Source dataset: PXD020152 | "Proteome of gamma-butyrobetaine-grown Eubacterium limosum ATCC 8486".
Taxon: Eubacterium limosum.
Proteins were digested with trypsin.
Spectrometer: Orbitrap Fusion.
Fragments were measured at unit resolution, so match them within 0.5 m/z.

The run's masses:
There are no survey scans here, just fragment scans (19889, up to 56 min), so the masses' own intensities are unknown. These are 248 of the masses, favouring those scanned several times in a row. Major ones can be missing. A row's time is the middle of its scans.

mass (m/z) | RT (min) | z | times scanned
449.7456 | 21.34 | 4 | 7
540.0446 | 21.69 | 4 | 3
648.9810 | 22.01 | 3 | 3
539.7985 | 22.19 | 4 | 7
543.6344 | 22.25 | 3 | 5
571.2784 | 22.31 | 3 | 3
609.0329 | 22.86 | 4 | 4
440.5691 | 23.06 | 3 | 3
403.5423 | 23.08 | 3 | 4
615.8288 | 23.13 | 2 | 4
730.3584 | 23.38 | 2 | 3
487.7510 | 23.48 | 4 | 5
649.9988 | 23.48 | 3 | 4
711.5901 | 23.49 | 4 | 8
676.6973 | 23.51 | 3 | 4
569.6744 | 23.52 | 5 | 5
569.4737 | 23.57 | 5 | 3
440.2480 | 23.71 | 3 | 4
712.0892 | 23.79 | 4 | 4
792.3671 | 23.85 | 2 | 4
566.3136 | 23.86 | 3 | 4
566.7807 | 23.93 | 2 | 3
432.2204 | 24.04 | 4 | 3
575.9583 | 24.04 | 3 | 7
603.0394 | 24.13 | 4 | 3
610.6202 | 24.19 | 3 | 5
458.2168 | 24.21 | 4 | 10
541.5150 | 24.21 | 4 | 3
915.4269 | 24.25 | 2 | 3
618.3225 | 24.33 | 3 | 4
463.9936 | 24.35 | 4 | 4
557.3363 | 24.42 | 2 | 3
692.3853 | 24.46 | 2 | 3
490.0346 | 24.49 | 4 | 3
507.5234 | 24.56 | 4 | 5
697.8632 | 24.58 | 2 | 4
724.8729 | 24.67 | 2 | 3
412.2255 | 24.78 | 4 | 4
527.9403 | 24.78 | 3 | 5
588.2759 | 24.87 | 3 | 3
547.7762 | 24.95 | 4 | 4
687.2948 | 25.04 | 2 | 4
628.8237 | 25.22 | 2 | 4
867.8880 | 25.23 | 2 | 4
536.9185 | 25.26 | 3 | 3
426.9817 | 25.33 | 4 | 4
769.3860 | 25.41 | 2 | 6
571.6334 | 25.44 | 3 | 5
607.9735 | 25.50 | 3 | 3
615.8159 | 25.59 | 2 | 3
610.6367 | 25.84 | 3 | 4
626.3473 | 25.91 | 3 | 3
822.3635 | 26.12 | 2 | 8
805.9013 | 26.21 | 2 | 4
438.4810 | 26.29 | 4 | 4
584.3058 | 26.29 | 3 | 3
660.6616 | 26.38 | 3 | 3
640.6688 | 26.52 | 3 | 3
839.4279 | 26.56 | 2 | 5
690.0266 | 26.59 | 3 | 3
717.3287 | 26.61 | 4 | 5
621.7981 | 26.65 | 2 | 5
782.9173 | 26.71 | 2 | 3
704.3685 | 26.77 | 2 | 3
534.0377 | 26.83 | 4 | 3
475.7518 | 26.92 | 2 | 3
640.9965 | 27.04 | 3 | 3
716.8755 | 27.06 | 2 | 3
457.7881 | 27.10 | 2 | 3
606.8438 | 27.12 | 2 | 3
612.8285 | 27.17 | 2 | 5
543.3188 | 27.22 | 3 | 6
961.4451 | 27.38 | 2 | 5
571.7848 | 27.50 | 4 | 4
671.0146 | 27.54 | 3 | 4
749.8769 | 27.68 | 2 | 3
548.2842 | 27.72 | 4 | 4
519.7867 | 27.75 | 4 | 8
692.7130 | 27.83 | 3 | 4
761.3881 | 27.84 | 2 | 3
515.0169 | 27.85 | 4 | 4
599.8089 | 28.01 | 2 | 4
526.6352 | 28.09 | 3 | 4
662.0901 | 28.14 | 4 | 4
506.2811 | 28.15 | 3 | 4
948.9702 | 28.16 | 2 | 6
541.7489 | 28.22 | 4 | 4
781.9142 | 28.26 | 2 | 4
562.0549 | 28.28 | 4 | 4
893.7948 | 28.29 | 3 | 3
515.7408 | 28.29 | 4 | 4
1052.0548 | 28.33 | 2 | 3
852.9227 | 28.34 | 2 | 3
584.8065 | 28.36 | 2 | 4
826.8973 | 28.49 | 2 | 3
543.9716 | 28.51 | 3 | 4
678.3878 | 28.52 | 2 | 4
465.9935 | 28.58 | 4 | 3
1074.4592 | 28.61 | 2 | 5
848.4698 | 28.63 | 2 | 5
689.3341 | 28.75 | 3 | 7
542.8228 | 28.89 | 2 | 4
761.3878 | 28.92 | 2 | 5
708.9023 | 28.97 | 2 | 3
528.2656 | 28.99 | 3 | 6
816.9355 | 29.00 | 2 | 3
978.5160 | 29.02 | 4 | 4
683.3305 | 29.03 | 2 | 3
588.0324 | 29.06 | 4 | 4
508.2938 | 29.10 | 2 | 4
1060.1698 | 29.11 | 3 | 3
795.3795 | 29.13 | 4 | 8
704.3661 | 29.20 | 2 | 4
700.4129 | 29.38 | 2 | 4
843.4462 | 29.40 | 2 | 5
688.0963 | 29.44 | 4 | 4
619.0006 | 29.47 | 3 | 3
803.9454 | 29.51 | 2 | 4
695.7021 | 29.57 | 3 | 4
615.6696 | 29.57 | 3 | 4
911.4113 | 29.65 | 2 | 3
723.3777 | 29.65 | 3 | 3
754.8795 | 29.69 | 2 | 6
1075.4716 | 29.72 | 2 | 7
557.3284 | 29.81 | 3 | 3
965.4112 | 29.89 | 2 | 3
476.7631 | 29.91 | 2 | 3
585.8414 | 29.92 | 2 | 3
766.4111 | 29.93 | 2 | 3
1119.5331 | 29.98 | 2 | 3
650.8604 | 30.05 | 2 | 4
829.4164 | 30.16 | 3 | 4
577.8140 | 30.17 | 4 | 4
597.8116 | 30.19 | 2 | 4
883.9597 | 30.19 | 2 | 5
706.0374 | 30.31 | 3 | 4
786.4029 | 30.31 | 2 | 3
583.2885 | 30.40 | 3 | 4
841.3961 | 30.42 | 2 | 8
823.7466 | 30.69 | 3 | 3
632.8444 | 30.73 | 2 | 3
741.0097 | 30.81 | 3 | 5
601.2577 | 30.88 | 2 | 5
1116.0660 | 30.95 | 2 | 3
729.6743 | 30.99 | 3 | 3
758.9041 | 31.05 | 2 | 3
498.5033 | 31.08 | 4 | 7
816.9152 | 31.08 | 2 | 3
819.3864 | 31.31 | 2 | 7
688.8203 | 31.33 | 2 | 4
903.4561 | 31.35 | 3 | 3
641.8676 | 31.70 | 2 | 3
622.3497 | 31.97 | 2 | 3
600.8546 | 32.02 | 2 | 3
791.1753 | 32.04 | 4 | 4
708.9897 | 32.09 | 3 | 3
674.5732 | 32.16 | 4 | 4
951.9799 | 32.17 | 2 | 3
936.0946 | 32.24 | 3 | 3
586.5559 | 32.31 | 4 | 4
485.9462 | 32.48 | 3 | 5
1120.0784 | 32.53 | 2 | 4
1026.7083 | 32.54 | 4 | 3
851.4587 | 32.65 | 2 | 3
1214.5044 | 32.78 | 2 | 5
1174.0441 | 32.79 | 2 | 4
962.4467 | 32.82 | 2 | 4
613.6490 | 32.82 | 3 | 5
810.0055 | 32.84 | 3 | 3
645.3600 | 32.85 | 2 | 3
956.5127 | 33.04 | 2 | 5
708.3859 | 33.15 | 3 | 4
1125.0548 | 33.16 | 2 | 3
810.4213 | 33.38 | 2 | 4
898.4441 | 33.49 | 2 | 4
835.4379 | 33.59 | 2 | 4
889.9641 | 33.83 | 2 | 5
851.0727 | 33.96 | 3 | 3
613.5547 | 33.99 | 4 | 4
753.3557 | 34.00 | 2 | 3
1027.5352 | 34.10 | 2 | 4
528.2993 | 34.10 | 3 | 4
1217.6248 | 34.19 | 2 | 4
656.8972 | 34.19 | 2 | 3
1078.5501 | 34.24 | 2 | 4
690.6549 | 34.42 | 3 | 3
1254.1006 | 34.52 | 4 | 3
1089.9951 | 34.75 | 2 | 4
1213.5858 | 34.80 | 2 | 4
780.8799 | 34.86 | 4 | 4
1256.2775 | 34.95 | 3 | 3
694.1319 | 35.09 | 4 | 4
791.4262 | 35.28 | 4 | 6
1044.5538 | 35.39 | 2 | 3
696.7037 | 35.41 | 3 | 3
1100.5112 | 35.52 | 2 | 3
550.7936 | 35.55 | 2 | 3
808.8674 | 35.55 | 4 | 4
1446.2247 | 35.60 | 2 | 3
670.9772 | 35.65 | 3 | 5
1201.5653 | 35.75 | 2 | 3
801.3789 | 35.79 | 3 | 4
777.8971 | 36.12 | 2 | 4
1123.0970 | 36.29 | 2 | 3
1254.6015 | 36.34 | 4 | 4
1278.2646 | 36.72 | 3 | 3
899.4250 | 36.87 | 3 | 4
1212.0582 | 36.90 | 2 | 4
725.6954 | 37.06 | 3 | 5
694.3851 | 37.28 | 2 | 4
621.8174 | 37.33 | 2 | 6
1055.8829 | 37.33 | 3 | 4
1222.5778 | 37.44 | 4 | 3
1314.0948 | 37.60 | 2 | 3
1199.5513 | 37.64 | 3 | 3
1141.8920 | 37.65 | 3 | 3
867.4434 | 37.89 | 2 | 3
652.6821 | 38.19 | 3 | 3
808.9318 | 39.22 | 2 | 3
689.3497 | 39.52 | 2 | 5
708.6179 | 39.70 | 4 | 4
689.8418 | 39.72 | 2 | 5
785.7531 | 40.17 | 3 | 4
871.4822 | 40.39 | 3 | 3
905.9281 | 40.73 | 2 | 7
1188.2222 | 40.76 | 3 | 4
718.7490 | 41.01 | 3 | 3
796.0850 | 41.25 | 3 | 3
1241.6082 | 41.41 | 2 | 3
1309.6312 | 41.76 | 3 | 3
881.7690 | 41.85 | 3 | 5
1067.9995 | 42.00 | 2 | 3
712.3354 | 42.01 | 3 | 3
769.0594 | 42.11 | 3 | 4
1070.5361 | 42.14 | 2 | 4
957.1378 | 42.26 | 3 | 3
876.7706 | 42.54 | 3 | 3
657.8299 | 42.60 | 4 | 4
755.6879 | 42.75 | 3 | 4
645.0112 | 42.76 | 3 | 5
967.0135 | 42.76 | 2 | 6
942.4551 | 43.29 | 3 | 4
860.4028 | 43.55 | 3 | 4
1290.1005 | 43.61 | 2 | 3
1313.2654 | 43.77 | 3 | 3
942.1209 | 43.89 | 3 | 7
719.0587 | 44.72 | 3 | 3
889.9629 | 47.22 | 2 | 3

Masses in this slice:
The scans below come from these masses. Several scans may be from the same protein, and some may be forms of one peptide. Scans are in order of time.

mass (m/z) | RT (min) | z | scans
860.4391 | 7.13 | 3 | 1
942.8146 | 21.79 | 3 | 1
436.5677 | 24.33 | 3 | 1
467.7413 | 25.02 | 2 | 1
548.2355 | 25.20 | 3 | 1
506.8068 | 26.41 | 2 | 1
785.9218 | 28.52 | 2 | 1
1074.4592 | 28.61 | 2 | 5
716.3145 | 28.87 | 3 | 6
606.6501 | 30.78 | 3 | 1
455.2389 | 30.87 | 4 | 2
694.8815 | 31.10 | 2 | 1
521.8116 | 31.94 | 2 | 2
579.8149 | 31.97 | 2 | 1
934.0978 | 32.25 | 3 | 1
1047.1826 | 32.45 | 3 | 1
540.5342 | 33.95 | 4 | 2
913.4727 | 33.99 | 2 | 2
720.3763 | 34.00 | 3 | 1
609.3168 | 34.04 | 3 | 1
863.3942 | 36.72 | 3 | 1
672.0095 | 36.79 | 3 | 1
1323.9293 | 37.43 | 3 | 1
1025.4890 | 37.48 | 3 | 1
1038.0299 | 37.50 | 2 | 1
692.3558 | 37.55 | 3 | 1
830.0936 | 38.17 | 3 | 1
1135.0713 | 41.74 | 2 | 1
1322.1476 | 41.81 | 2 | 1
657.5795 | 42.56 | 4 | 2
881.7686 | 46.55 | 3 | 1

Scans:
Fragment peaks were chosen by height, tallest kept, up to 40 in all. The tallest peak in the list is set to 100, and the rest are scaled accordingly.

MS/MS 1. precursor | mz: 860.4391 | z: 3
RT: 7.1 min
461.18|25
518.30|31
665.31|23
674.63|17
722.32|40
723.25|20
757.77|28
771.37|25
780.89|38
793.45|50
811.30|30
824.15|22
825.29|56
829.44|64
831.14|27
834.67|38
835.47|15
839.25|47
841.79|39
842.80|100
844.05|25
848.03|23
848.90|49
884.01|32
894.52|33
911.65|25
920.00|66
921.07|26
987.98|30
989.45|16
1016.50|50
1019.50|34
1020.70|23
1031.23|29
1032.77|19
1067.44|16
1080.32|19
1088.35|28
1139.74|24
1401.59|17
Peptide call: unknown

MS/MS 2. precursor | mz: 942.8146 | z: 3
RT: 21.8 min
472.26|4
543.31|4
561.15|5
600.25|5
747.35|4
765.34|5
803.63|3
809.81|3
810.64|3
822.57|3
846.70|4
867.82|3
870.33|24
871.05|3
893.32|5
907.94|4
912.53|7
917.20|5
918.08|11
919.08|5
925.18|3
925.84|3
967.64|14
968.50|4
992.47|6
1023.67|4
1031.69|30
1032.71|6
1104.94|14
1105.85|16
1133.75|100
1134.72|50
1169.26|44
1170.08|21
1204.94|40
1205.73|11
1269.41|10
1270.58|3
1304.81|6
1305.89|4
Peptide call: SMAEAAGFQVTDLGIDVAIDTFVEKAK (90%)
Interpreted peaks:
- 822.57: y7
- 918.08: y17++
- 967.64: y18++
- 1031.69: y19++
- 1104.94: y20++
- 1133.75: y21++
- 1169.26: y22++
- 1204.94: y23++
- 1269.41: y24++
- 1304.81: y25++
- 870.33: y25+++
- 561.15: b6
- 765.34: b8
- 893.32: b9
- 992.47: b10
- 472.26: b5-H2O
- 543.31: b6-H2O
- 600.25: b7-H2O
- 747.35: b8-H2O

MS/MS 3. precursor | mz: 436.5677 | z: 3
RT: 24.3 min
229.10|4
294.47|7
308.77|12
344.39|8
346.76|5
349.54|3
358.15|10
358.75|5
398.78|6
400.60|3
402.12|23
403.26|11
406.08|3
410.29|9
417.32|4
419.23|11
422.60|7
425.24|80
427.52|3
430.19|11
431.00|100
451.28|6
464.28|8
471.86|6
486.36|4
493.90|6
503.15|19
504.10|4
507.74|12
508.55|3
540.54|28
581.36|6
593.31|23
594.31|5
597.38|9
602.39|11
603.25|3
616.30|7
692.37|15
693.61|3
Peptide call: NNHHIVEGIFK (99%)
Interpreted peaks:
- 464.28: y4
- 593.31: y5
- 692.37: y6
- 346.76: y6++
- 471.86: y8++
- 540.54: y9++
- 597.38: y10++
- 229.10: b2
- 503.15: b4
- 616.30: b5
- 308.77: b5++
- 358.15: b6++
- 451.28: b8++
- 507.74: b9++
- 581.36: b10++
- 431.00: precursor-H2O+++
- 504.10: b4 13C
- 594.31: y5 13C

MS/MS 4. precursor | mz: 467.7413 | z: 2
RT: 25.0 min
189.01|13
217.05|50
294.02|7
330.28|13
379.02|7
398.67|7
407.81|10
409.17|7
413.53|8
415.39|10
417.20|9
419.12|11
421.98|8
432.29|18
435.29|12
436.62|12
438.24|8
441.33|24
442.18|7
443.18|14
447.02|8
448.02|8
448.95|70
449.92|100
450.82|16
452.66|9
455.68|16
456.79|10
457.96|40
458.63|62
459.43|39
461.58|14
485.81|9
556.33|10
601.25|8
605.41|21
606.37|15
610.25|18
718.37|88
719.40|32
Peptide call: SELSELEK (90%)
Interpreted peaks:
- 605.41: y5
- 718.37: y6
- 217.05: b2
- 330.28: b3
- 417.20: b4
- 189.01: a2
- 458.63: precursor-H2O++
- 719.40: y6 13C

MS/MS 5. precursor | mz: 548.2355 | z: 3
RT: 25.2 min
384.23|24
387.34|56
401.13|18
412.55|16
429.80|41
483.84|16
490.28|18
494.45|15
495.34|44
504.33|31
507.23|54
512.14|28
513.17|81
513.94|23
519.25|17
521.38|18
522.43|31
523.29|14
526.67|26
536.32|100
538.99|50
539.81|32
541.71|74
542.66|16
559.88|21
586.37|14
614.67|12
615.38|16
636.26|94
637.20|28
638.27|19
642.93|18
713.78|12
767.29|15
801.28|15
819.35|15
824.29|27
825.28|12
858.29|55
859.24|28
Peptide call: EYHEPYGMESAMAK (99%)
Interpreted peaks:
- 507.23: y5
- 636.26: y6
- 767.29: y7
- 384.23: y7++
- 824.29: y8
- 412.55: y8++
- 494.45: y9++
- 819.35: b6
- 504.33: b8++
- 490.28: y5-NH3
- 801.28: b6-H2O
- 495.34: b8-H2O++
- 559.88: b9-H2O++
- 637.20: y6 13C
- 825.28: y8 13C

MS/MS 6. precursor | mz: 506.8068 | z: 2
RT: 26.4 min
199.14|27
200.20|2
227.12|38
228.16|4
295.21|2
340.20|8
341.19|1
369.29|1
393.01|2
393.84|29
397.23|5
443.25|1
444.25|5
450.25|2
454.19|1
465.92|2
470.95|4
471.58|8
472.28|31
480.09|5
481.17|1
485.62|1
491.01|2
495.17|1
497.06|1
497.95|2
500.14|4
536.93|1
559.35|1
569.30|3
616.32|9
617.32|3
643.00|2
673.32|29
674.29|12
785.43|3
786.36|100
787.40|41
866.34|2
Peptide call: LIIGGN(+0.98)PVTK (99%)
Interpreted peaks:
- 444.25: y4
- 616.32: y6
- 673.32: y7
- 786.36: y8
- 393.84: y8++
- 227.12: b2
- 340.20: b3
- 397.23: b4
- 569.30: b6
- 199.14: a2
- 497.95: precursor-H2O++
- 617.32: y6 13C
- 674.29: y7 13C
- 787.40: y8 13C

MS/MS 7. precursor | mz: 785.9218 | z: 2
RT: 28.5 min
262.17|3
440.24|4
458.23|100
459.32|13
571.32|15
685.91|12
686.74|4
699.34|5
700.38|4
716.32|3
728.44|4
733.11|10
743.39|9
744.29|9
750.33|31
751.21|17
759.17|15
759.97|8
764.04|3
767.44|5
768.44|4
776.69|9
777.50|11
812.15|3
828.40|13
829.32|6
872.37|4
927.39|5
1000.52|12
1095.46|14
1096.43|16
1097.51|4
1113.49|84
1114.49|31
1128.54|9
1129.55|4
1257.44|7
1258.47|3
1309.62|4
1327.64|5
Peptide call: SIIESNVEQIPVDK (99%)
Interpreted peaks:
- 262.17: y2
- 458.23: y4
- 571.32: y5
- 699.34: y6
- 828.40: y7
- 927.39: y8
- 1128.54: y10
- 685.91: y12++
- 743.39: b7
- 872.37: b8
- 1000.52: b9
- 1113.49: b10
- 1309.62: b12
- 440.24: y4-H2O
- 1095.46: b10-H2O
- 1096.43: b10-NH3
- 776.69: precursor-H2O++
- 459.32: y4 13C
- 829.32: y7 13C
- 1097.51: b10-NH3 13C
- 1114.49: b10 13C
- 1129.55: y10 13C

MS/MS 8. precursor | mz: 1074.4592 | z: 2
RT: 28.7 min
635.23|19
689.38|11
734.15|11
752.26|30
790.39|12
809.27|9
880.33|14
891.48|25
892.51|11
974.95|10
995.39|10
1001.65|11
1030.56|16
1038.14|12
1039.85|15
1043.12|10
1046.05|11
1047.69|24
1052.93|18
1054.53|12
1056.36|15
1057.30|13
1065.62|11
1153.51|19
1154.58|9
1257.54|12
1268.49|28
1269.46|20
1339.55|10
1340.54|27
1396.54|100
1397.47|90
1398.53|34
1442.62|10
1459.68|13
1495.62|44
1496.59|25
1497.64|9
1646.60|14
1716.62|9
Peptide call: EAC(+57.02)EYVGADDFTTN(+0.98)AAEGVK (90%)
Interpreted peaks:
- 689.38: y7
- 790.39: y8
- 891.48: y9
- 1153.51: y11
- 1268.49: y12
- 1339.55: y13
- 1396.54: y14
- 1495.62: y15
- 752.26: b6
- 809.27: b7
- 880.33: b8
- 995.39: b9
- 1257.54: b11
- 1459.68: b13
- 1716.62: b16
- 635.23: b5-H2O
- 734.15: b6-H2O
- 1340.54: b12-H2O
- 1065.62: precursor-H2O++
- 892.51: y9 13C
- 1154.58: y11 13C
- 1269.46: y12 13C
- 1397.47: y14 13C
- 1496.59: y15 13C

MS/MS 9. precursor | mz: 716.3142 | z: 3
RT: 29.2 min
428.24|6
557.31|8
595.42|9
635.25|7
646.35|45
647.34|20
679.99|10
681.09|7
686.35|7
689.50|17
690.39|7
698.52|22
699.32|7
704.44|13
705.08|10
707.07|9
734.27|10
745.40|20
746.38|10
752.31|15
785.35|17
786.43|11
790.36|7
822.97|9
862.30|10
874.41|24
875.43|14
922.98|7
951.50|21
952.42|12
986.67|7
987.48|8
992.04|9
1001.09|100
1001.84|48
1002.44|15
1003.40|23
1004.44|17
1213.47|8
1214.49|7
Peptide call: EAC(+57.02)EYVGADDFTTNAAEGVK (60%)
Interpreted peaks:
- 698.52: y14++
- 752.31: b6
- 679.99: b12++
- 822.97: b15++
- 922.98: b17++
- 951.50: b18++
- 1001.09: b19++
- 557.31: y6-NH3
- 689.50: y14-H2O++
- 635.25: b5-H2O
- 734.27: b6-H2O
- 862.30: b8-H2O
- 992.04: b19-H2O++

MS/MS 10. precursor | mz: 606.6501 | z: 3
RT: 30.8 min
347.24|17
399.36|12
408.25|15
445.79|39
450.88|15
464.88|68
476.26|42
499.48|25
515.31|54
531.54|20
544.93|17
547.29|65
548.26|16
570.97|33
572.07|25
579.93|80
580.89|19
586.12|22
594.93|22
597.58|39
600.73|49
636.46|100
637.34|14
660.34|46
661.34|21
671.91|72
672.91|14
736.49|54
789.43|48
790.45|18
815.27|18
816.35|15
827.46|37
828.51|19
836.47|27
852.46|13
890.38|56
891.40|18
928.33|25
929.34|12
Peptide call: KHFEDSAITELAESIK (99%)
Interpreted peaks:
- 347.24: y3
- 476.26: y4
- 547.29: y5
- 660.34: y6
- 789.43: y7
- 890.38: y8
- 445.79: y8++
- 815.27: b7
- 408.25: b7++
- 928.33: b8
- 464.88: b8++
- 515.31: b9++
- 579.93: b10++
- 636.46: b11++
- 671.91: b12++
- 736.49: b13++
- 836.47: b15++ or y15-H2O++
- 600.73: precursor-H2O+++
- 548.26: y5 13C
- 661.34: y6 13C
- 790.45: y7 13C
- 891.40: y8 13C
- 929.34: b8 13C

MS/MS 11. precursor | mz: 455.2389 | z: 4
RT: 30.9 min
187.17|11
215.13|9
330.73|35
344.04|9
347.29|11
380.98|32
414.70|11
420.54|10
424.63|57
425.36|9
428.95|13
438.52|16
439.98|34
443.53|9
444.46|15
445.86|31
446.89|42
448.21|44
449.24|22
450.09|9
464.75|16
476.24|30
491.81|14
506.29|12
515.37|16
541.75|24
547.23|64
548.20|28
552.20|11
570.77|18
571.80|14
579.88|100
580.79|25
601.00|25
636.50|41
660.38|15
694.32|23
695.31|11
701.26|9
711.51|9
Same neutral mass as scan 10, at another charge and at about the same time. Recurring here: scan 10's b9++, b10++, b11++, y3, y4, y5, y6 and y8++.
Peptide call: KHFEDSAITELAESIK (90%)
Interpreted peaks:
- 347.29: y3
- 476.24: y4
- 547.23: y5
- 660.38: y6
- 330.73: y6++
- 445.86: y8++
- 464.75: b8++
- 515.37: b9++
- 344.04: b9+++
- 579.88: b10++
- 636.50: b11++
- 424.63: b11+++
- 448.21: b12+++
- 548.20: y5 13C

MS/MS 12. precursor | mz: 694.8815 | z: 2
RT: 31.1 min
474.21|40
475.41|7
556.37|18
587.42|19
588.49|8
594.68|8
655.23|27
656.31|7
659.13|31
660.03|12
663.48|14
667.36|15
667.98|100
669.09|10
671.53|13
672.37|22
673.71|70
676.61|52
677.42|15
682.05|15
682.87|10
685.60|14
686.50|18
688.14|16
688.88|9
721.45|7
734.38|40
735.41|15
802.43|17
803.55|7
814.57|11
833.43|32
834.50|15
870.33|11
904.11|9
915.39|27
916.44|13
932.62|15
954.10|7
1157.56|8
Peptide call: VLDEVVFINQGR (99%)
Interpreted peaks:
- 474.21: y4
- 587.42: y5
- 734.38: y6
- 833.43: y7
- 932.62: y8
- 556.37: b5
- 655.23: b6
- 802.43: b7
- 1157.56: b10
- 915.39: b8 or y8-NH3
- 588.49: y5 13C
- 656.31: b6 13C
- 735.41: y6 13C
- 803.55: b7 13C
- 834.50: y7 13C

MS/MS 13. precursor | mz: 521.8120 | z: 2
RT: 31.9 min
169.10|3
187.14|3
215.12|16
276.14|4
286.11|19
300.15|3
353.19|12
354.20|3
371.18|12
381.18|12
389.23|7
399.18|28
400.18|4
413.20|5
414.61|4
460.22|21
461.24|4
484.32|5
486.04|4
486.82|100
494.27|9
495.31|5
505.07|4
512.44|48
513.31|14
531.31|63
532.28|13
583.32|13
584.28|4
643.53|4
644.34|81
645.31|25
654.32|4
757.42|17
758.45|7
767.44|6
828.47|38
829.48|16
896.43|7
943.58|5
Peptide call: VDALIAALEK (99%)
Interpreted peaks:
- 276.14: y2
- 389.23: y3
- 460.22: y4
- 531.31: y5
- 644.34: y6
- 757.42: y7
- 828.47: y8
- 943.58: y9
- 215.12: b2
- 286.11: b3
- 399.18: b4
- 583.32: b6
- 654.32: b7
- 767.44: b8
- 896.43: b9
- 381.18: b4-H2O
- 494.27: b5-H2O
- 187.14: a2
- 484.32: a5
- 371.18: a4 or y3-H2O
- 400.18: b4 13C
- 461.24: y4 13C
- 532.28: y5 13C
- 584.28: b6 13C
- 645.31: y6 13C
- 758.45: y7 13C
- 829.48: y8 13C

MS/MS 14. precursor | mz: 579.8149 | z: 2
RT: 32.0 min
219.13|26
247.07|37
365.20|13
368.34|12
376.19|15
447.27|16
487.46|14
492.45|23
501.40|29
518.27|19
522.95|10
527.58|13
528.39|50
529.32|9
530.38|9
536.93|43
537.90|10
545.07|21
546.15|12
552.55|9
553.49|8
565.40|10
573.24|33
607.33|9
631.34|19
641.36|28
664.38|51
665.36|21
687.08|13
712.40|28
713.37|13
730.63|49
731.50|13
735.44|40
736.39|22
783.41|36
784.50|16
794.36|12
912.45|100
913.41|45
Peptide call: VFEAAIYFAK (99%)
Interpreted peaks:
- 365.20: y3
- 528.39: y4
- 641.36: y5
- 712.40: y6
- 783.41: y7
- 912.45: y8
- 247.07: b2
- 376.19: b3
- 447.27: b4
- 518.27: b5
- 631.34: b6
- 794.36: b7
- 219.13: a2
- 529.32: y4 13C
- 713.37: y6 13C
- 784.50: y7 13C
- 913.41: y8 13C

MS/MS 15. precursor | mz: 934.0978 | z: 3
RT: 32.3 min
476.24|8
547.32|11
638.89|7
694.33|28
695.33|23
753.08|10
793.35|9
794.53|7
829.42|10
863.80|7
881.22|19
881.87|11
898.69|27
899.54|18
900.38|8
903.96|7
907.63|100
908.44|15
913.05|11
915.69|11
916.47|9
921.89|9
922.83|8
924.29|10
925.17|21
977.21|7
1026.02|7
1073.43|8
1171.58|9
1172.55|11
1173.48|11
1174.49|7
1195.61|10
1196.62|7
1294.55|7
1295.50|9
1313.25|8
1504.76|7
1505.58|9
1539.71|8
Peptide call: NHTFDNTLSTYPSFTATADNYYVR as its M+2 isotope (90%)
Interpreted peaks:
- 829.42: y6
- 1173.48: y10
- 1504.76: y13
- 753.08: y13++
- 1294.55: b11
- 863.80: b15++
- 1172.55: b21-H2O++
- 1174.49: y10 13C

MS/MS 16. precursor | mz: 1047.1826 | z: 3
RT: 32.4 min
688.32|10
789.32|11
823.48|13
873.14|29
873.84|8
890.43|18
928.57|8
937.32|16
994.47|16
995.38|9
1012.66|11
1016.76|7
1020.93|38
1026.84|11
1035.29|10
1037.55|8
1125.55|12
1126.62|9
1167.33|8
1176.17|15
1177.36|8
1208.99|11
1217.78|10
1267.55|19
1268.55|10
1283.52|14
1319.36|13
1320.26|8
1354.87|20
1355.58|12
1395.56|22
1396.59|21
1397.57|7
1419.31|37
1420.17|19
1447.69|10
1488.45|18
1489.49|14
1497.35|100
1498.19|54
Peptide call: LIIGGNPVTKEAC(+57.02)EYVGADDFTTNAAEGVK (90%)
Interpreted peaks:
- 688.32: y7
- 789.32: y8
- 890.43: y9
- 1037.55: y10
- 1267.55: y12
- 1395.56: y14
- 823.48: b15++
- 873.14: b16++
- 937.32: b18++
- 994.47: b19++
- 1125.55: b21++
- 1176.17: b22++
- 1283.52: b24++
- 1319.36: b25++
- 1354.87: b26++
- 1419.31: b27++
- 1447.69: b28++
- 1497.35: b29++
- 1217.78: b23-H2O++
- 1268.55: y12 13C
- 1396.59: y14 13C

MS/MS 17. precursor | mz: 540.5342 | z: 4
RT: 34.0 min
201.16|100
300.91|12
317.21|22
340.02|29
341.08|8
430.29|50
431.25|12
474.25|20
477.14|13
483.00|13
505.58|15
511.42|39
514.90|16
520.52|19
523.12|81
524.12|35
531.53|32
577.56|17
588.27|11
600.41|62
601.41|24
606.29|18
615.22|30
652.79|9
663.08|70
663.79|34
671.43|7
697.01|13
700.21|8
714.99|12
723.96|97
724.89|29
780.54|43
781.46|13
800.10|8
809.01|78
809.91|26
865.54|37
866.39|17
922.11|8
Peptide call: ATGDAADNHHVLEDIGILLGK (99%)
Interpreted peaks:
- 317.21: y3
- 430.29: y4
- 600.41: y6
- 300.91: y6++
- 663.08: y19+++
- 697.01: y20+++
- 723.96: b14++
- 483.00: b14+++
- 780.54: b15++
- 809.01: b16++
- 865.54: b17++
- 577.56: b17+++
- 922.11: b18++
- 615.22: b18+++
- 652.79: b19+++
- 714.99: b14-H2O++
- 800.10: b16-H2O++
- 431.25: y4 13C
- 601.41: y6 13C

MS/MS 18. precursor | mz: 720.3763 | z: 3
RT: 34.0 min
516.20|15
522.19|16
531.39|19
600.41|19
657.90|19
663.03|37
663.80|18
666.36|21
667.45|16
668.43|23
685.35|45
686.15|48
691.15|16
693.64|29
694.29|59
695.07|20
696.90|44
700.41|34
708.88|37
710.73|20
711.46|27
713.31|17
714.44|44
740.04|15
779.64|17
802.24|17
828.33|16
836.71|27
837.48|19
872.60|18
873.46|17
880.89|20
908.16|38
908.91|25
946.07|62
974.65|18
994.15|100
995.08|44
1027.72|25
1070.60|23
Same neutral mass as scan 17, in a different charge state and at about the same time. The peaks in common include scan 17's y6, y19+++ and y20+++.
Peptide call: ATGDAADNHHVLEDIGILLGK (90%)
Interpreted peaks:
- 600.41: y6
- 1070.60: y10
- 779.64: y14++
- 872.60: y16++
- 908.16: y17++
- 994.15: y19++
- 663.03: y19+++
- 696.90: y20+++
- 666.36: b13++
- 713.31: y7 or y13-H2O++
- 714.44: precursor-H2O+++

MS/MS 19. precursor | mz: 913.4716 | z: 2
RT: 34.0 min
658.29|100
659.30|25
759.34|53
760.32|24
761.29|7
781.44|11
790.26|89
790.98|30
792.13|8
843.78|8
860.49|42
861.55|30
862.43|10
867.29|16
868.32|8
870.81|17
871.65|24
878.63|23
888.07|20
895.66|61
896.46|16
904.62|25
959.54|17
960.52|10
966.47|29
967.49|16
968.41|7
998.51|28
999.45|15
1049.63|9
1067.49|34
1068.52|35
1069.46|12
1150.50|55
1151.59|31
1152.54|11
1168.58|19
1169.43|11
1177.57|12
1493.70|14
Peptide call: ADTYVVFAVTTPDIGTR (90%)
Interpreted peaks:
- 658.29: y6
- 759.34: y7
- 860.49: y8
- 959.54: y9
- 1177.57: y11
- 867.29: b8
- 966.47: b9
- 1067.49: b10
- 1168.58: b11
- 1493.70: b14
- 1150.50: b11-H2O
- 904.62: precursor-H2O++
- 659.30: y6 13C
- 760.32: y7 13C
- 868.32: b8 13C
- 960.52: y9 13C
- 967.49: b9 13C
- 1151.59: b11-H2O 13C
- 1169.43: b11 13C

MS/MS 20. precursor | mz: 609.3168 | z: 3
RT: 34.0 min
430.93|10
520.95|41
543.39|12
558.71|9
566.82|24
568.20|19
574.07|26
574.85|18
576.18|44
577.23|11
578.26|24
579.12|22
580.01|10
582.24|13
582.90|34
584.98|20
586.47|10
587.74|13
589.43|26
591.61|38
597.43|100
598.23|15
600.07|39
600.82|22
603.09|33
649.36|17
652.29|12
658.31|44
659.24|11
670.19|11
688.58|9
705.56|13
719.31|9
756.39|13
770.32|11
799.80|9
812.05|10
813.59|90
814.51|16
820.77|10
Peptide call: ADTYVVFAVTTPDIGTR (90%)
Interpreted peaks:
- 658.31: y6
- 430.93: y8++
- 589.43: y11++
- 688.58: y13++
- 820.77: y15++
- 649.36: b6
- 584.98: b11++
- 659.24: y6 13C

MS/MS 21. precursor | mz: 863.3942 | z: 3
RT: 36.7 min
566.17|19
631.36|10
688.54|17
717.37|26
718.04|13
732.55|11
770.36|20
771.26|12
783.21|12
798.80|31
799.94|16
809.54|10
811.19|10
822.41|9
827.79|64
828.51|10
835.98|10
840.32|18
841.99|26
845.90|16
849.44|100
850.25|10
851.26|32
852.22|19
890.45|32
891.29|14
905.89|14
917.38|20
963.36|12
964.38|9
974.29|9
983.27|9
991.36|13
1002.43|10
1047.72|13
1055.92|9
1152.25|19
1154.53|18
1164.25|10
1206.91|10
Peptide call: unassigned

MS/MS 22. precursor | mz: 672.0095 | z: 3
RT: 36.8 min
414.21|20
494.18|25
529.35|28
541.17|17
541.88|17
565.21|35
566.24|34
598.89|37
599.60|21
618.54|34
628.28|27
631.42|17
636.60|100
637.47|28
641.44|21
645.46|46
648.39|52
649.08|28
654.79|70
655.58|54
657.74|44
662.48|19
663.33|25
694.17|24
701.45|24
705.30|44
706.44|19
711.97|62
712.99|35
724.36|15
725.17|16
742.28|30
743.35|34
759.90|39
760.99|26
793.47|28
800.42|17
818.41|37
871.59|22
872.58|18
Peptide call: DAELYLLDEPIGGVDPAAR (99%)
Interpreted peaks:
- 414.21: y4
- 529.35: y5
- 628.28: y6
- 742.28: y8
- 541.17: y11++
- 598.89: y12++
- 711.97: y14++
- 793.47: y15++
- 705.30: b6
- 818.41: b7
- 636.60: b11++
- 743.35: b14++
- 724.36: y8-H2O
- 800.42: b7-H2O
- 706.44: b6 13C

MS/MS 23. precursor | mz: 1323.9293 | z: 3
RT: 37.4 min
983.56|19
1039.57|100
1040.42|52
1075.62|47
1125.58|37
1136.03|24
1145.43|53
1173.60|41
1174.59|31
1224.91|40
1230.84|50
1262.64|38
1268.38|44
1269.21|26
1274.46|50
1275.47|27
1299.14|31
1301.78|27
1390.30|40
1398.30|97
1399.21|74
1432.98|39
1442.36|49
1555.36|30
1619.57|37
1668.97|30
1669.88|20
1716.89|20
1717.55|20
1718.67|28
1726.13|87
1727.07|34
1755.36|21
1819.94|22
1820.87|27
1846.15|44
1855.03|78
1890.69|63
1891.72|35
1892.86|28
Peptide call: unassigned

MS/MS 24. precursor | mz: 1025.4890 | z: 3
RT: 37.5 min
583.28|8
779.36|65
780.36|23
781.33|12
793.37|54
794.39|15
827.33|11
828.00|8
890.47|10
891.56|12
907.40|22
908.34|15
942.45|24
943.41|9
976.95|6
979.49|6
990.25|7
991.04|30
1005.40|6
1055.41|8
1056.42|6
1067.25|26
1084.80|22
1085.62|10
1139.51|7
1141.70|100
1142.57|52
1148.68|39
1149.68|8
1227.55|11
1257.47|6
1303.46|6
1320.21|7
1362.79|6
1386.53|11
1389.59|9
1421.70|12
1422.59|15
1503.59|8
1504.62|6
Peptide call: EQPDPLINPGTMQPAVESDLYPVFC(+57.02)EK (90%)
Interpreted peaks:
- 583.28: y4
- 779.36: y6
- 942.45: y7
- 1055.41: y8
- 1257.47: y10
- 1386.53: y11
- 827.33: y14++
- 891.56: y15++
- 1084.80: y19++
- 1141.70: y20++
- 1303.46: y23++
- 793.37: b7
- 907.40: b8
- 1421.70: b13
- 1067.25: b20++
- 1148.68: b21++
- 1320.21: b24++
- 890.47: b8-NH3
- 1139.51: b21-H2O++
- 780.36: y6 13C
- 794.39: b7 13C
- 908.34: b8 13C
- 943.41: y7 13C
- 1056.42: y8 13C

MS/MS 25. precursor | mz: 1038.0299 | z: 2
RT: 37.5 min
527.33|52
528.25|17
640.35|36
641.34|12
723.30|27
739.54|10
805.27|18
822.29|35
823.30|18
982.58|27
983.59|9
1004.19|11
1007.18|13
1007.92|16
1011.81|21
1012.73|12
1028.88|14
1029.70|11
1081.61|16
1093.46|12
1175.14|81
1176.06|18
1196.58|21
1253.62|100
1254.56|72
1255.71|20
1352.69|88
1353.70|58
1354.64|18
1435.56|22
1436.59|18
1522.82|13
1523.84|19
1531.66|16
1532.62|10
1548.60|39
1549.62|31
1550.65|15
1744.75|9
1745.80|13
Peptide call: NC(+57.02)DYGIVGDVNEVLPVLAK (99%)
Interpreted peaks:
- 527.33: y5
- 640.35: y6
- 739.54: y7
- 982.58: y9
- 1081.61: y10
- 1196.58: y11
- 1253.62: y12
- 1352.69: y13
- 1522.82: y15
- 723.30: b6
- 822.29: b7
- 1093.46: b10
- 1435.56: b13
- 1548.60: b14
- 1744.75: b16
- 805.27: b7-NH3
- 1531.66: b14-NH3
- 1028.88: precursor-H2O++
- 528.25: y5 13C
- 641.34: y6 13C
- 823.30: b7 13C
- 983.59: y9 13C
- 1254.56: y12 13C
- 1353.70: y13 13C
- 1436.59: b13 13C
- 1532.62: b14-NH3 13C
- 1549.62: b14 13C

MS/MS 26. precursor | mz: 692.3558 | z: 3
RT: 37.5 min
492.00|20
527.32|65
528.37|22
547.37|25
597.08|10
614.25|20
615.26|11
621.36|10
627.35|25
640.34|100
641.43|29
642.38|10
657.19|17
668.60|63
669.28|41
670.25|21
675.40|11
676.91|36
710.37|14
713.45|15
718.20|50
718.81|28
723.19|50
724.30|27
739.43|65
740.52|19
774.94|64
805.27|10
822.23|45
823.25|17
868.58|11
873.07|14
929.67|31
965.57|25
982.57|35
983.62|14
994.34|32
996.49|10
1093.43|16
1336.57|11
Same neutral mass as scan 25, in a different charge state and at about the same time. Recurring here: that scan's b6, b7, b10, y5, y6, y7 and y9.
Peptide call: NC(+57.02)DYGIVGDVNEVLPVLAK (90%)
Interpreted peaks:
- 527.32: y5
- 640.34: y6
- 739.43: y7
- 868.58: y8
- 982.57: y9
- 492.00: y9++
- 627.35: y12++
- 676.91: y13++
- 723.19: b6
- 822.23: b7
- 994.34: b9
- 1093.43: b10
- 547.37: b10++
- 1336.57: b12
- 668.60: b12++
- 718.20: b13++
- 774.94: b14++
- 873.07: b16++
- 929.67: b17++
- 805.27: b7-NH3
- 528.37: y5 13C
- 641.43: y6 13C
- 724.30: b6 13C
- 740.52: y7 13C
- 823.25: b7 13C
- 983.62: y9 13C

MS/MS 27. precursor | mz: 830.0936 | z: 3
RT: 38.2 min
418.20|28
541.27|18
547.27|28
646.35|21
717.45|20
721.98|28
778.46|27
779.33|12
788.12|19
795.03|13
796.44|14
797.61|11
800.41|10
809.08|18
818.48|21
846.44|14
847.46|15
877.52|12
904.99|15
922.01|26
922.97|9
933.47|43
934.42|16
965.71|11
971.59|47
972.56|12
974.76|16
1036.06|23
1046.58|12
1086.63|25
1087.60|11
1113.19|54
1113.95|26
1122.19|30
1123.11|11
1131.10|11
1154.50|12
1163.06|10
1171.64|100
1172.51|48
Peptide call: ILAENPGTTGSLGC(+57.02)AISEAVETAVK (90%)
Interpreted peaks:
- 418.20: y4
- 547.27: y5
- 646.35: y6
- 717.45: y7
- 846.44: y8
- 933.47: y9
- 1046.58: y10
- 974.76: y20++
- 541.27: b5
- 1154.50: b12
- 721.98: b15++
- 922.01: b19++
- 971.59: b20++
- 1036.06: b21++
- 1086.63: b22++
- 1122.19: b23++
- 1171.64: b24++
- 877.52: b18-H2O++
- 1113.19: b23-H2O++
- 778.46: b16++ or b8-H2O
- 796.44: b8 or y16++
- 934.42: y9 13C

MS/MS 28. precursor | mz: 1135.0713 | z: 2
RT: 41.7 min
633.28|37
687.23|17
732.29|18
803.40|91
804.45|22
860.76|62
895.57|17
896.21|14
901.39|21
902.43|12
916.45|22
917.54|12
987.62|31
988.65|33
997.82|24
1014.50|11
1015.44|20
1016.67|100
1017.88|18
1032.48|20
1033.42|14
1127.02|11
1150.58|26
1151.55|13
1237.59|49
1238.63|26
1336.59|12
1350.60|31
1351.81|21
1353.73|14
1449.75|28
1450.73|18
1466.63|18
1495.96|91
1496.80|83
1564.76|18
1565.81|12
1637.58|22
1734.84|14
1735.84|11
Peptide call: EYGGQGLDVLSYAIAVEELSR (99%)
Interpreted peaks:
- 633.28: y5
- 732.29: y6
- 803.40: y7
- 916.45: y8
- 987.62: y9
- 1150.58: y10
- 1237.59: y11
- 1350.60: y12
- 1449.75: y13
- 1564.76: y14
- 1734.84: y16
- 1032.48: b10
- 1353.73: b13
- 1466.63: b14
- 687.23: b7-H2O
- 901.39: b9-H2O
- 1014.50: b10-H2O
- 1015.44: b10-NH3
- 1336.59: b13-NH3
- 1127.02: precursor-NH3++
- 804.45: y7 13C
- 917.54: y8 13C
- 1033.42: b10 13C
- 1151.55: y10 13C
- 1238.63: y11 13C
- 1450.73: y13 13C
- 1565.81: y14 13C
- 1735.84: y16 13C

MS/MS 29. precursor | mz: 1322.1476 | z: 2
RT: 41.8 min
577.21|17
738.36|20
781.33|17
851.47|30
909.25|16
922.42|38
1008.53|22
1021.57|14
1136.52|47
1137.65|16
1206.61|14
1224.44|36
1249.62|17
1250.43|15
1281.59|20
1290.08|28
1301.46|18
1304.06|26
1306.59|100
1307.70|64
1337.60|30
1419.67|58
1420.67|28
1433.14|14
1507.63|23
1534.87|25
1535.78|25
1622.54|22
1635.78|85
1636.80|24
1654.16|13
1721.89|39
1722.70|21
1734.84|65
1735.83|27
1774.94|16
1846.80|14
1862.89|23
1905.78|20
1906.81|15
Peptide call: SM(+15.99)AEAAGFQVTDLGIDVAIDTFVEK (99%)
Interpreted peaks:
- 738.36: y6
- 851.47: y7
- 922.42: y8
- 1021.57: y9
- 1136.52: y10
- 1249.62: y11
- 1306.59: y12
- 1419.67: y13
- 1534.87: y14
- 1635.78: y15
- 1734.84: y16
- 1862.89: y17
- 577.21: b6
- 781.33: b8
- 909.25: b9
- 1008.53: b10
- 1224.44: b12
- 1337.60: b13
- 1507.63: b15
- 1622.54: b16
- 1721.89: b17
- 1905.78: b19
- 1137.65: y10 13C
- 1250.43: y11 13C
- 1307.70: y12 13C
- 1420.67: y13 13C
- 1535.78: y14 13C
- 1636.80: y15 13C
- 1722.70: b17 13C
- 1735.83: y16 13C
- 1906.81: b19 13C

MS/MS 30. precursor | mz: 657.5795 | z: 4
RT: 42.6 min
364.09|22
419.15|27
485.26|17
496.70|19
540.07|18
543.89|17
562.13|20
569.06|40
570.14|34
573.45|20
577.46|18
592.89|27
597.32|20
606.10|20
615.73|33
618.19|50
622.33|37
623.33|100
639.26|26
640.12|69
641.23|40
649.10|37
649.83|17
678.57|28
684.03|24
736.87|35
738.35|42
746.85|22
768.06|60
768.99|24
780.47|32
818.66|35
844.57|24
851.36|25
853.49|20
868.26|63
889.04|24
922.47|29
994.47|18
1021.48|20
Against scan 29, the neutral mass is about 15.99 Da lighter. Shared peaks include scan 29's y6, y7, y8 and y9.
Peptide call: SMAEAAGFQVTDLGIDVAIDTFVEK (90%)
Interpreted peaks:
- 623.33: y5
- 738.35: y6
- 851.36: y7
- 922.47: y8
- 1021.48: y9
- 569.06: y10++
- 768.06: y14++
- 818.66: y15++
- 868.26: y16++
- 419.15: b4
- 618.19: b7
- 746.85: b15++
- 853.49: b17++
- 889.04: b18++
- 844.57: b17-H2O++

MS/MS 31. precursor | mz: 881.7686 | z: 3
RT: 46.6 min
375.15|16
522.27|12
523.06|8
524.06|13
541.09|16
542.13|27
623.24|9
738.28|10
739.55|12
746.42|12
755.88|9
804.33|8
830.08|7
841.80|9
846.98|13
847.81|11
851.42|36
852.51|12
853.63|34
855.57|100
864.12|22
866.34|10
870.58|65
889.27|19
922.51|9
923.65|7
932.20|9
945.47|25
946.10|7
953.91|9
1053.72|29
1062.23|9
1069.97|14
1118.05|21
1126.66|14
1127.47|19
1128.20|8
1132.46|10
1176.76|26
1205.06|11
Same neutral mass as scan 29, in a different charge state, but 5 min later. The peaks in common include that scan's y6, y7 and y8.
Peptide call: SM(+15.99)AEAAGFQVTDLGIDVAIDTFVEK (90%)
Interpreted peaks:
- 375.15: y3
- 522.27: y4
- 623.24: y5
- 738.28: y6
- 851.42: y7
- 922.51: y8
- 932.20: y17++
- 1069.97: y20++
- 1205.06: y23++
- 953.91: b19++
- 852.51: y7 13C

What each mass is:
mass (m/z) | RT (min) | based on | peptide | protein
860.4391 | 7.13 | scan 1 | unknown | -
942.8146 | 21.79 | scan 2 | SMAEAAGFQVTDLGIDVAIDTFVEKAK | mtqC
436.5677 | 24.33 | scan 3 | NNHHIVEGIFK | hisB
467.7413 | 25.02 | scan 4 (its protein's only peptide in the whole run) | SELSELEK | RNA polymerase (A0AAC9QT10) (rests on one peptide)
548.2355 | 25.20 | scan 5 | EYHEPYGMESAMAK | Acyl-CoA dehydrogenase (A0AAC9QVY0)
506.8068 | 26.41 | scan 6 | LIIGGN(+0.98)PVTK | mtqC
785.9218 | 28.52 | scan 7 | SIIESNVEQIPVDK | Nucleoid occlusion protein (A0AAC9QS87)
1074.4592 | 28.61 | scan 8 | EAC(+57.02)EYVGADDFTTN(+0.98)AAEGVK | mtqC
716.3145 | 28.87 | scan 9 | EAC(+57.02)EYVGADDFTTNAAEGVK (uncertain) | mtqC, if the peptide is right
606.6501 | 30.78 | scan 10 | KHFEDSAITELAESIK | Nucleoid occlusion protein (A0AAC9QS87)
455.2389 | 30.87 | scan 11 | KHFEDSAITELAESIK | Nucleoid occlusion protein (A0AAC9QS87)
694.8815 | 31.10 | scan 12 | VLDEVVFINQGR | ABC transporter ATP-binding protein (A0ABT5UQG0)
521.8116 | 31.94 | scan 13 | VDALIAALEK | Acyl-CoA dehydrogenase (A0AAC9QVY0)
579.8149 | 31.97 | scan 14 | VFEAAIYFAK | tryptophan synthase (A0ABT5UL52)
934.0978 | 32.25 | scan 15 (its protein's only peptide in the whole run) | NHTFDNTLSTYPSFTATADNYYVR as its M+2 isotope | Transglutaminase-like domain-containing protein (A0AAC9QX66) (rests on one peptide)
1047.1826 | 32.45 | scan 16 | LIIGGNPVTKEAC(+57.02)EYVGADDFTTNAAEGVK | mtqC
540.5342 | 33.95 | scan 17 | ATGDAADNHHVLEDIGILLGK | hisB
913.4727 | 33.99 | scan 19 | ADTYVVFAVTTPDIGTR | Acyl-CoA dehydrogenase (A0AAC9QVY0)
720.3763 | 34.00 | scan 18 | ATGDAADNHHVLEDIGILLGK | hisB
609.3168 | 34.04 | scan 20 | ADTYVVFAVTTPDIGTR | Acyl-CoA dehydrogenase (A0AAC9QVY0)
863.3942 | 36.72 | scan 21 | unknown | -
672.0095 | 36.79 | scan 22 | DAELYLLDEPIGGVDPAAR | ABC transporter ATP-binding protein (A0ABT5UQG0)
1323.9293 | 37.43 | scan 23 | unknown | -
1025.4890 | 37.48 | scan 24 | EQPDPLINPGTMQPAVESDLYPVFC(+57.02)EK | tryptophan synthase (A0ABT5UL52)
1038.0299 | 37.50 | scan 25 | NC(+57.02)DYGIVGDVNEVLPVLAK | Acyl-CoA dehydrogenase (A0AAC9QVY0)
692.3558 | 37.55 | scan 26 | NC(+57.02)DYGIVGDVNEVLPVLAK | Acyl-CoA dehydrogenase (A0AAC9QVY0)
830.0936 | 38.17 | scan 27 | ILAENPGTTGSLGC(+57.02)AISEAVETAVK | tryptophan synthase (A0ABT5UL52)
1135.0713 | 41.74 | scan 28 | EYGGQGLDVLSYAIAVEELSR | Acyl-CoA dehydrogenase (A0AAC9QVY0)
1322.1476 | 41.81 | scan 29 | SM(+15.99)AEAAGFQVTDLGIDVAIDTFVEK | mtqC
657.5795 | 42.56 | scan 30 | SMAEAAGFQVTDLGIDVAIDTFVEK | mtqC
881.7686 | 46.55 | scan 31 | SM(+15.99)AEAAGFQVTDLGIDVAIDTFVEK | mtqC

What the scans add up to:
- Scans 2, 6, 8, 16, 29, 30 and 31: 5 peptides of Quaternary-amine-specific corrinoid protein (mtqC, P0DX07). These scans cover residues 112-138 and 174-203 of its 210 residues. Scan 9 may belong here too.
- Scans 3, 17 and 18: 2 peptides of Imidazoleglycerol-phosphate dehydratase (hisB, A0AAC9QSD8). These scans cover residues 56-76 and 158-168 of its 195 residues.
- Scans 5, 13, 19, 20, 25, 26 and 28: 5 peptides of Acyl-CoA dehydrogenase (B2M23_14790, A0AAC9QVY0). These scans cover residues 58-78, 163-179, 307-320, 416-425 and 539-557 of its 640 residues.
- Scans 7, 10 and 11: 2 peptides of Nucleoid occlusion protein (B2M23_03140, A0AAC9QS87). These scans cover residues 3-16 and 26-41 of its 269 residues.
- Scans 12 and 22: 2 peptides of ABC transporter ATP-binding protein (PTZ04_10310, A0ABT5UQG0). These scans cover residues 145-163 and 193-204 of its 232 residues.
- Scans 14, 24 and 27: 3 peptides of tryptophan synthase (PTZ04_05210, A0ABT5UL52). These scans cover residues 28-54, 198-222 and 369-378 of its 459 residues.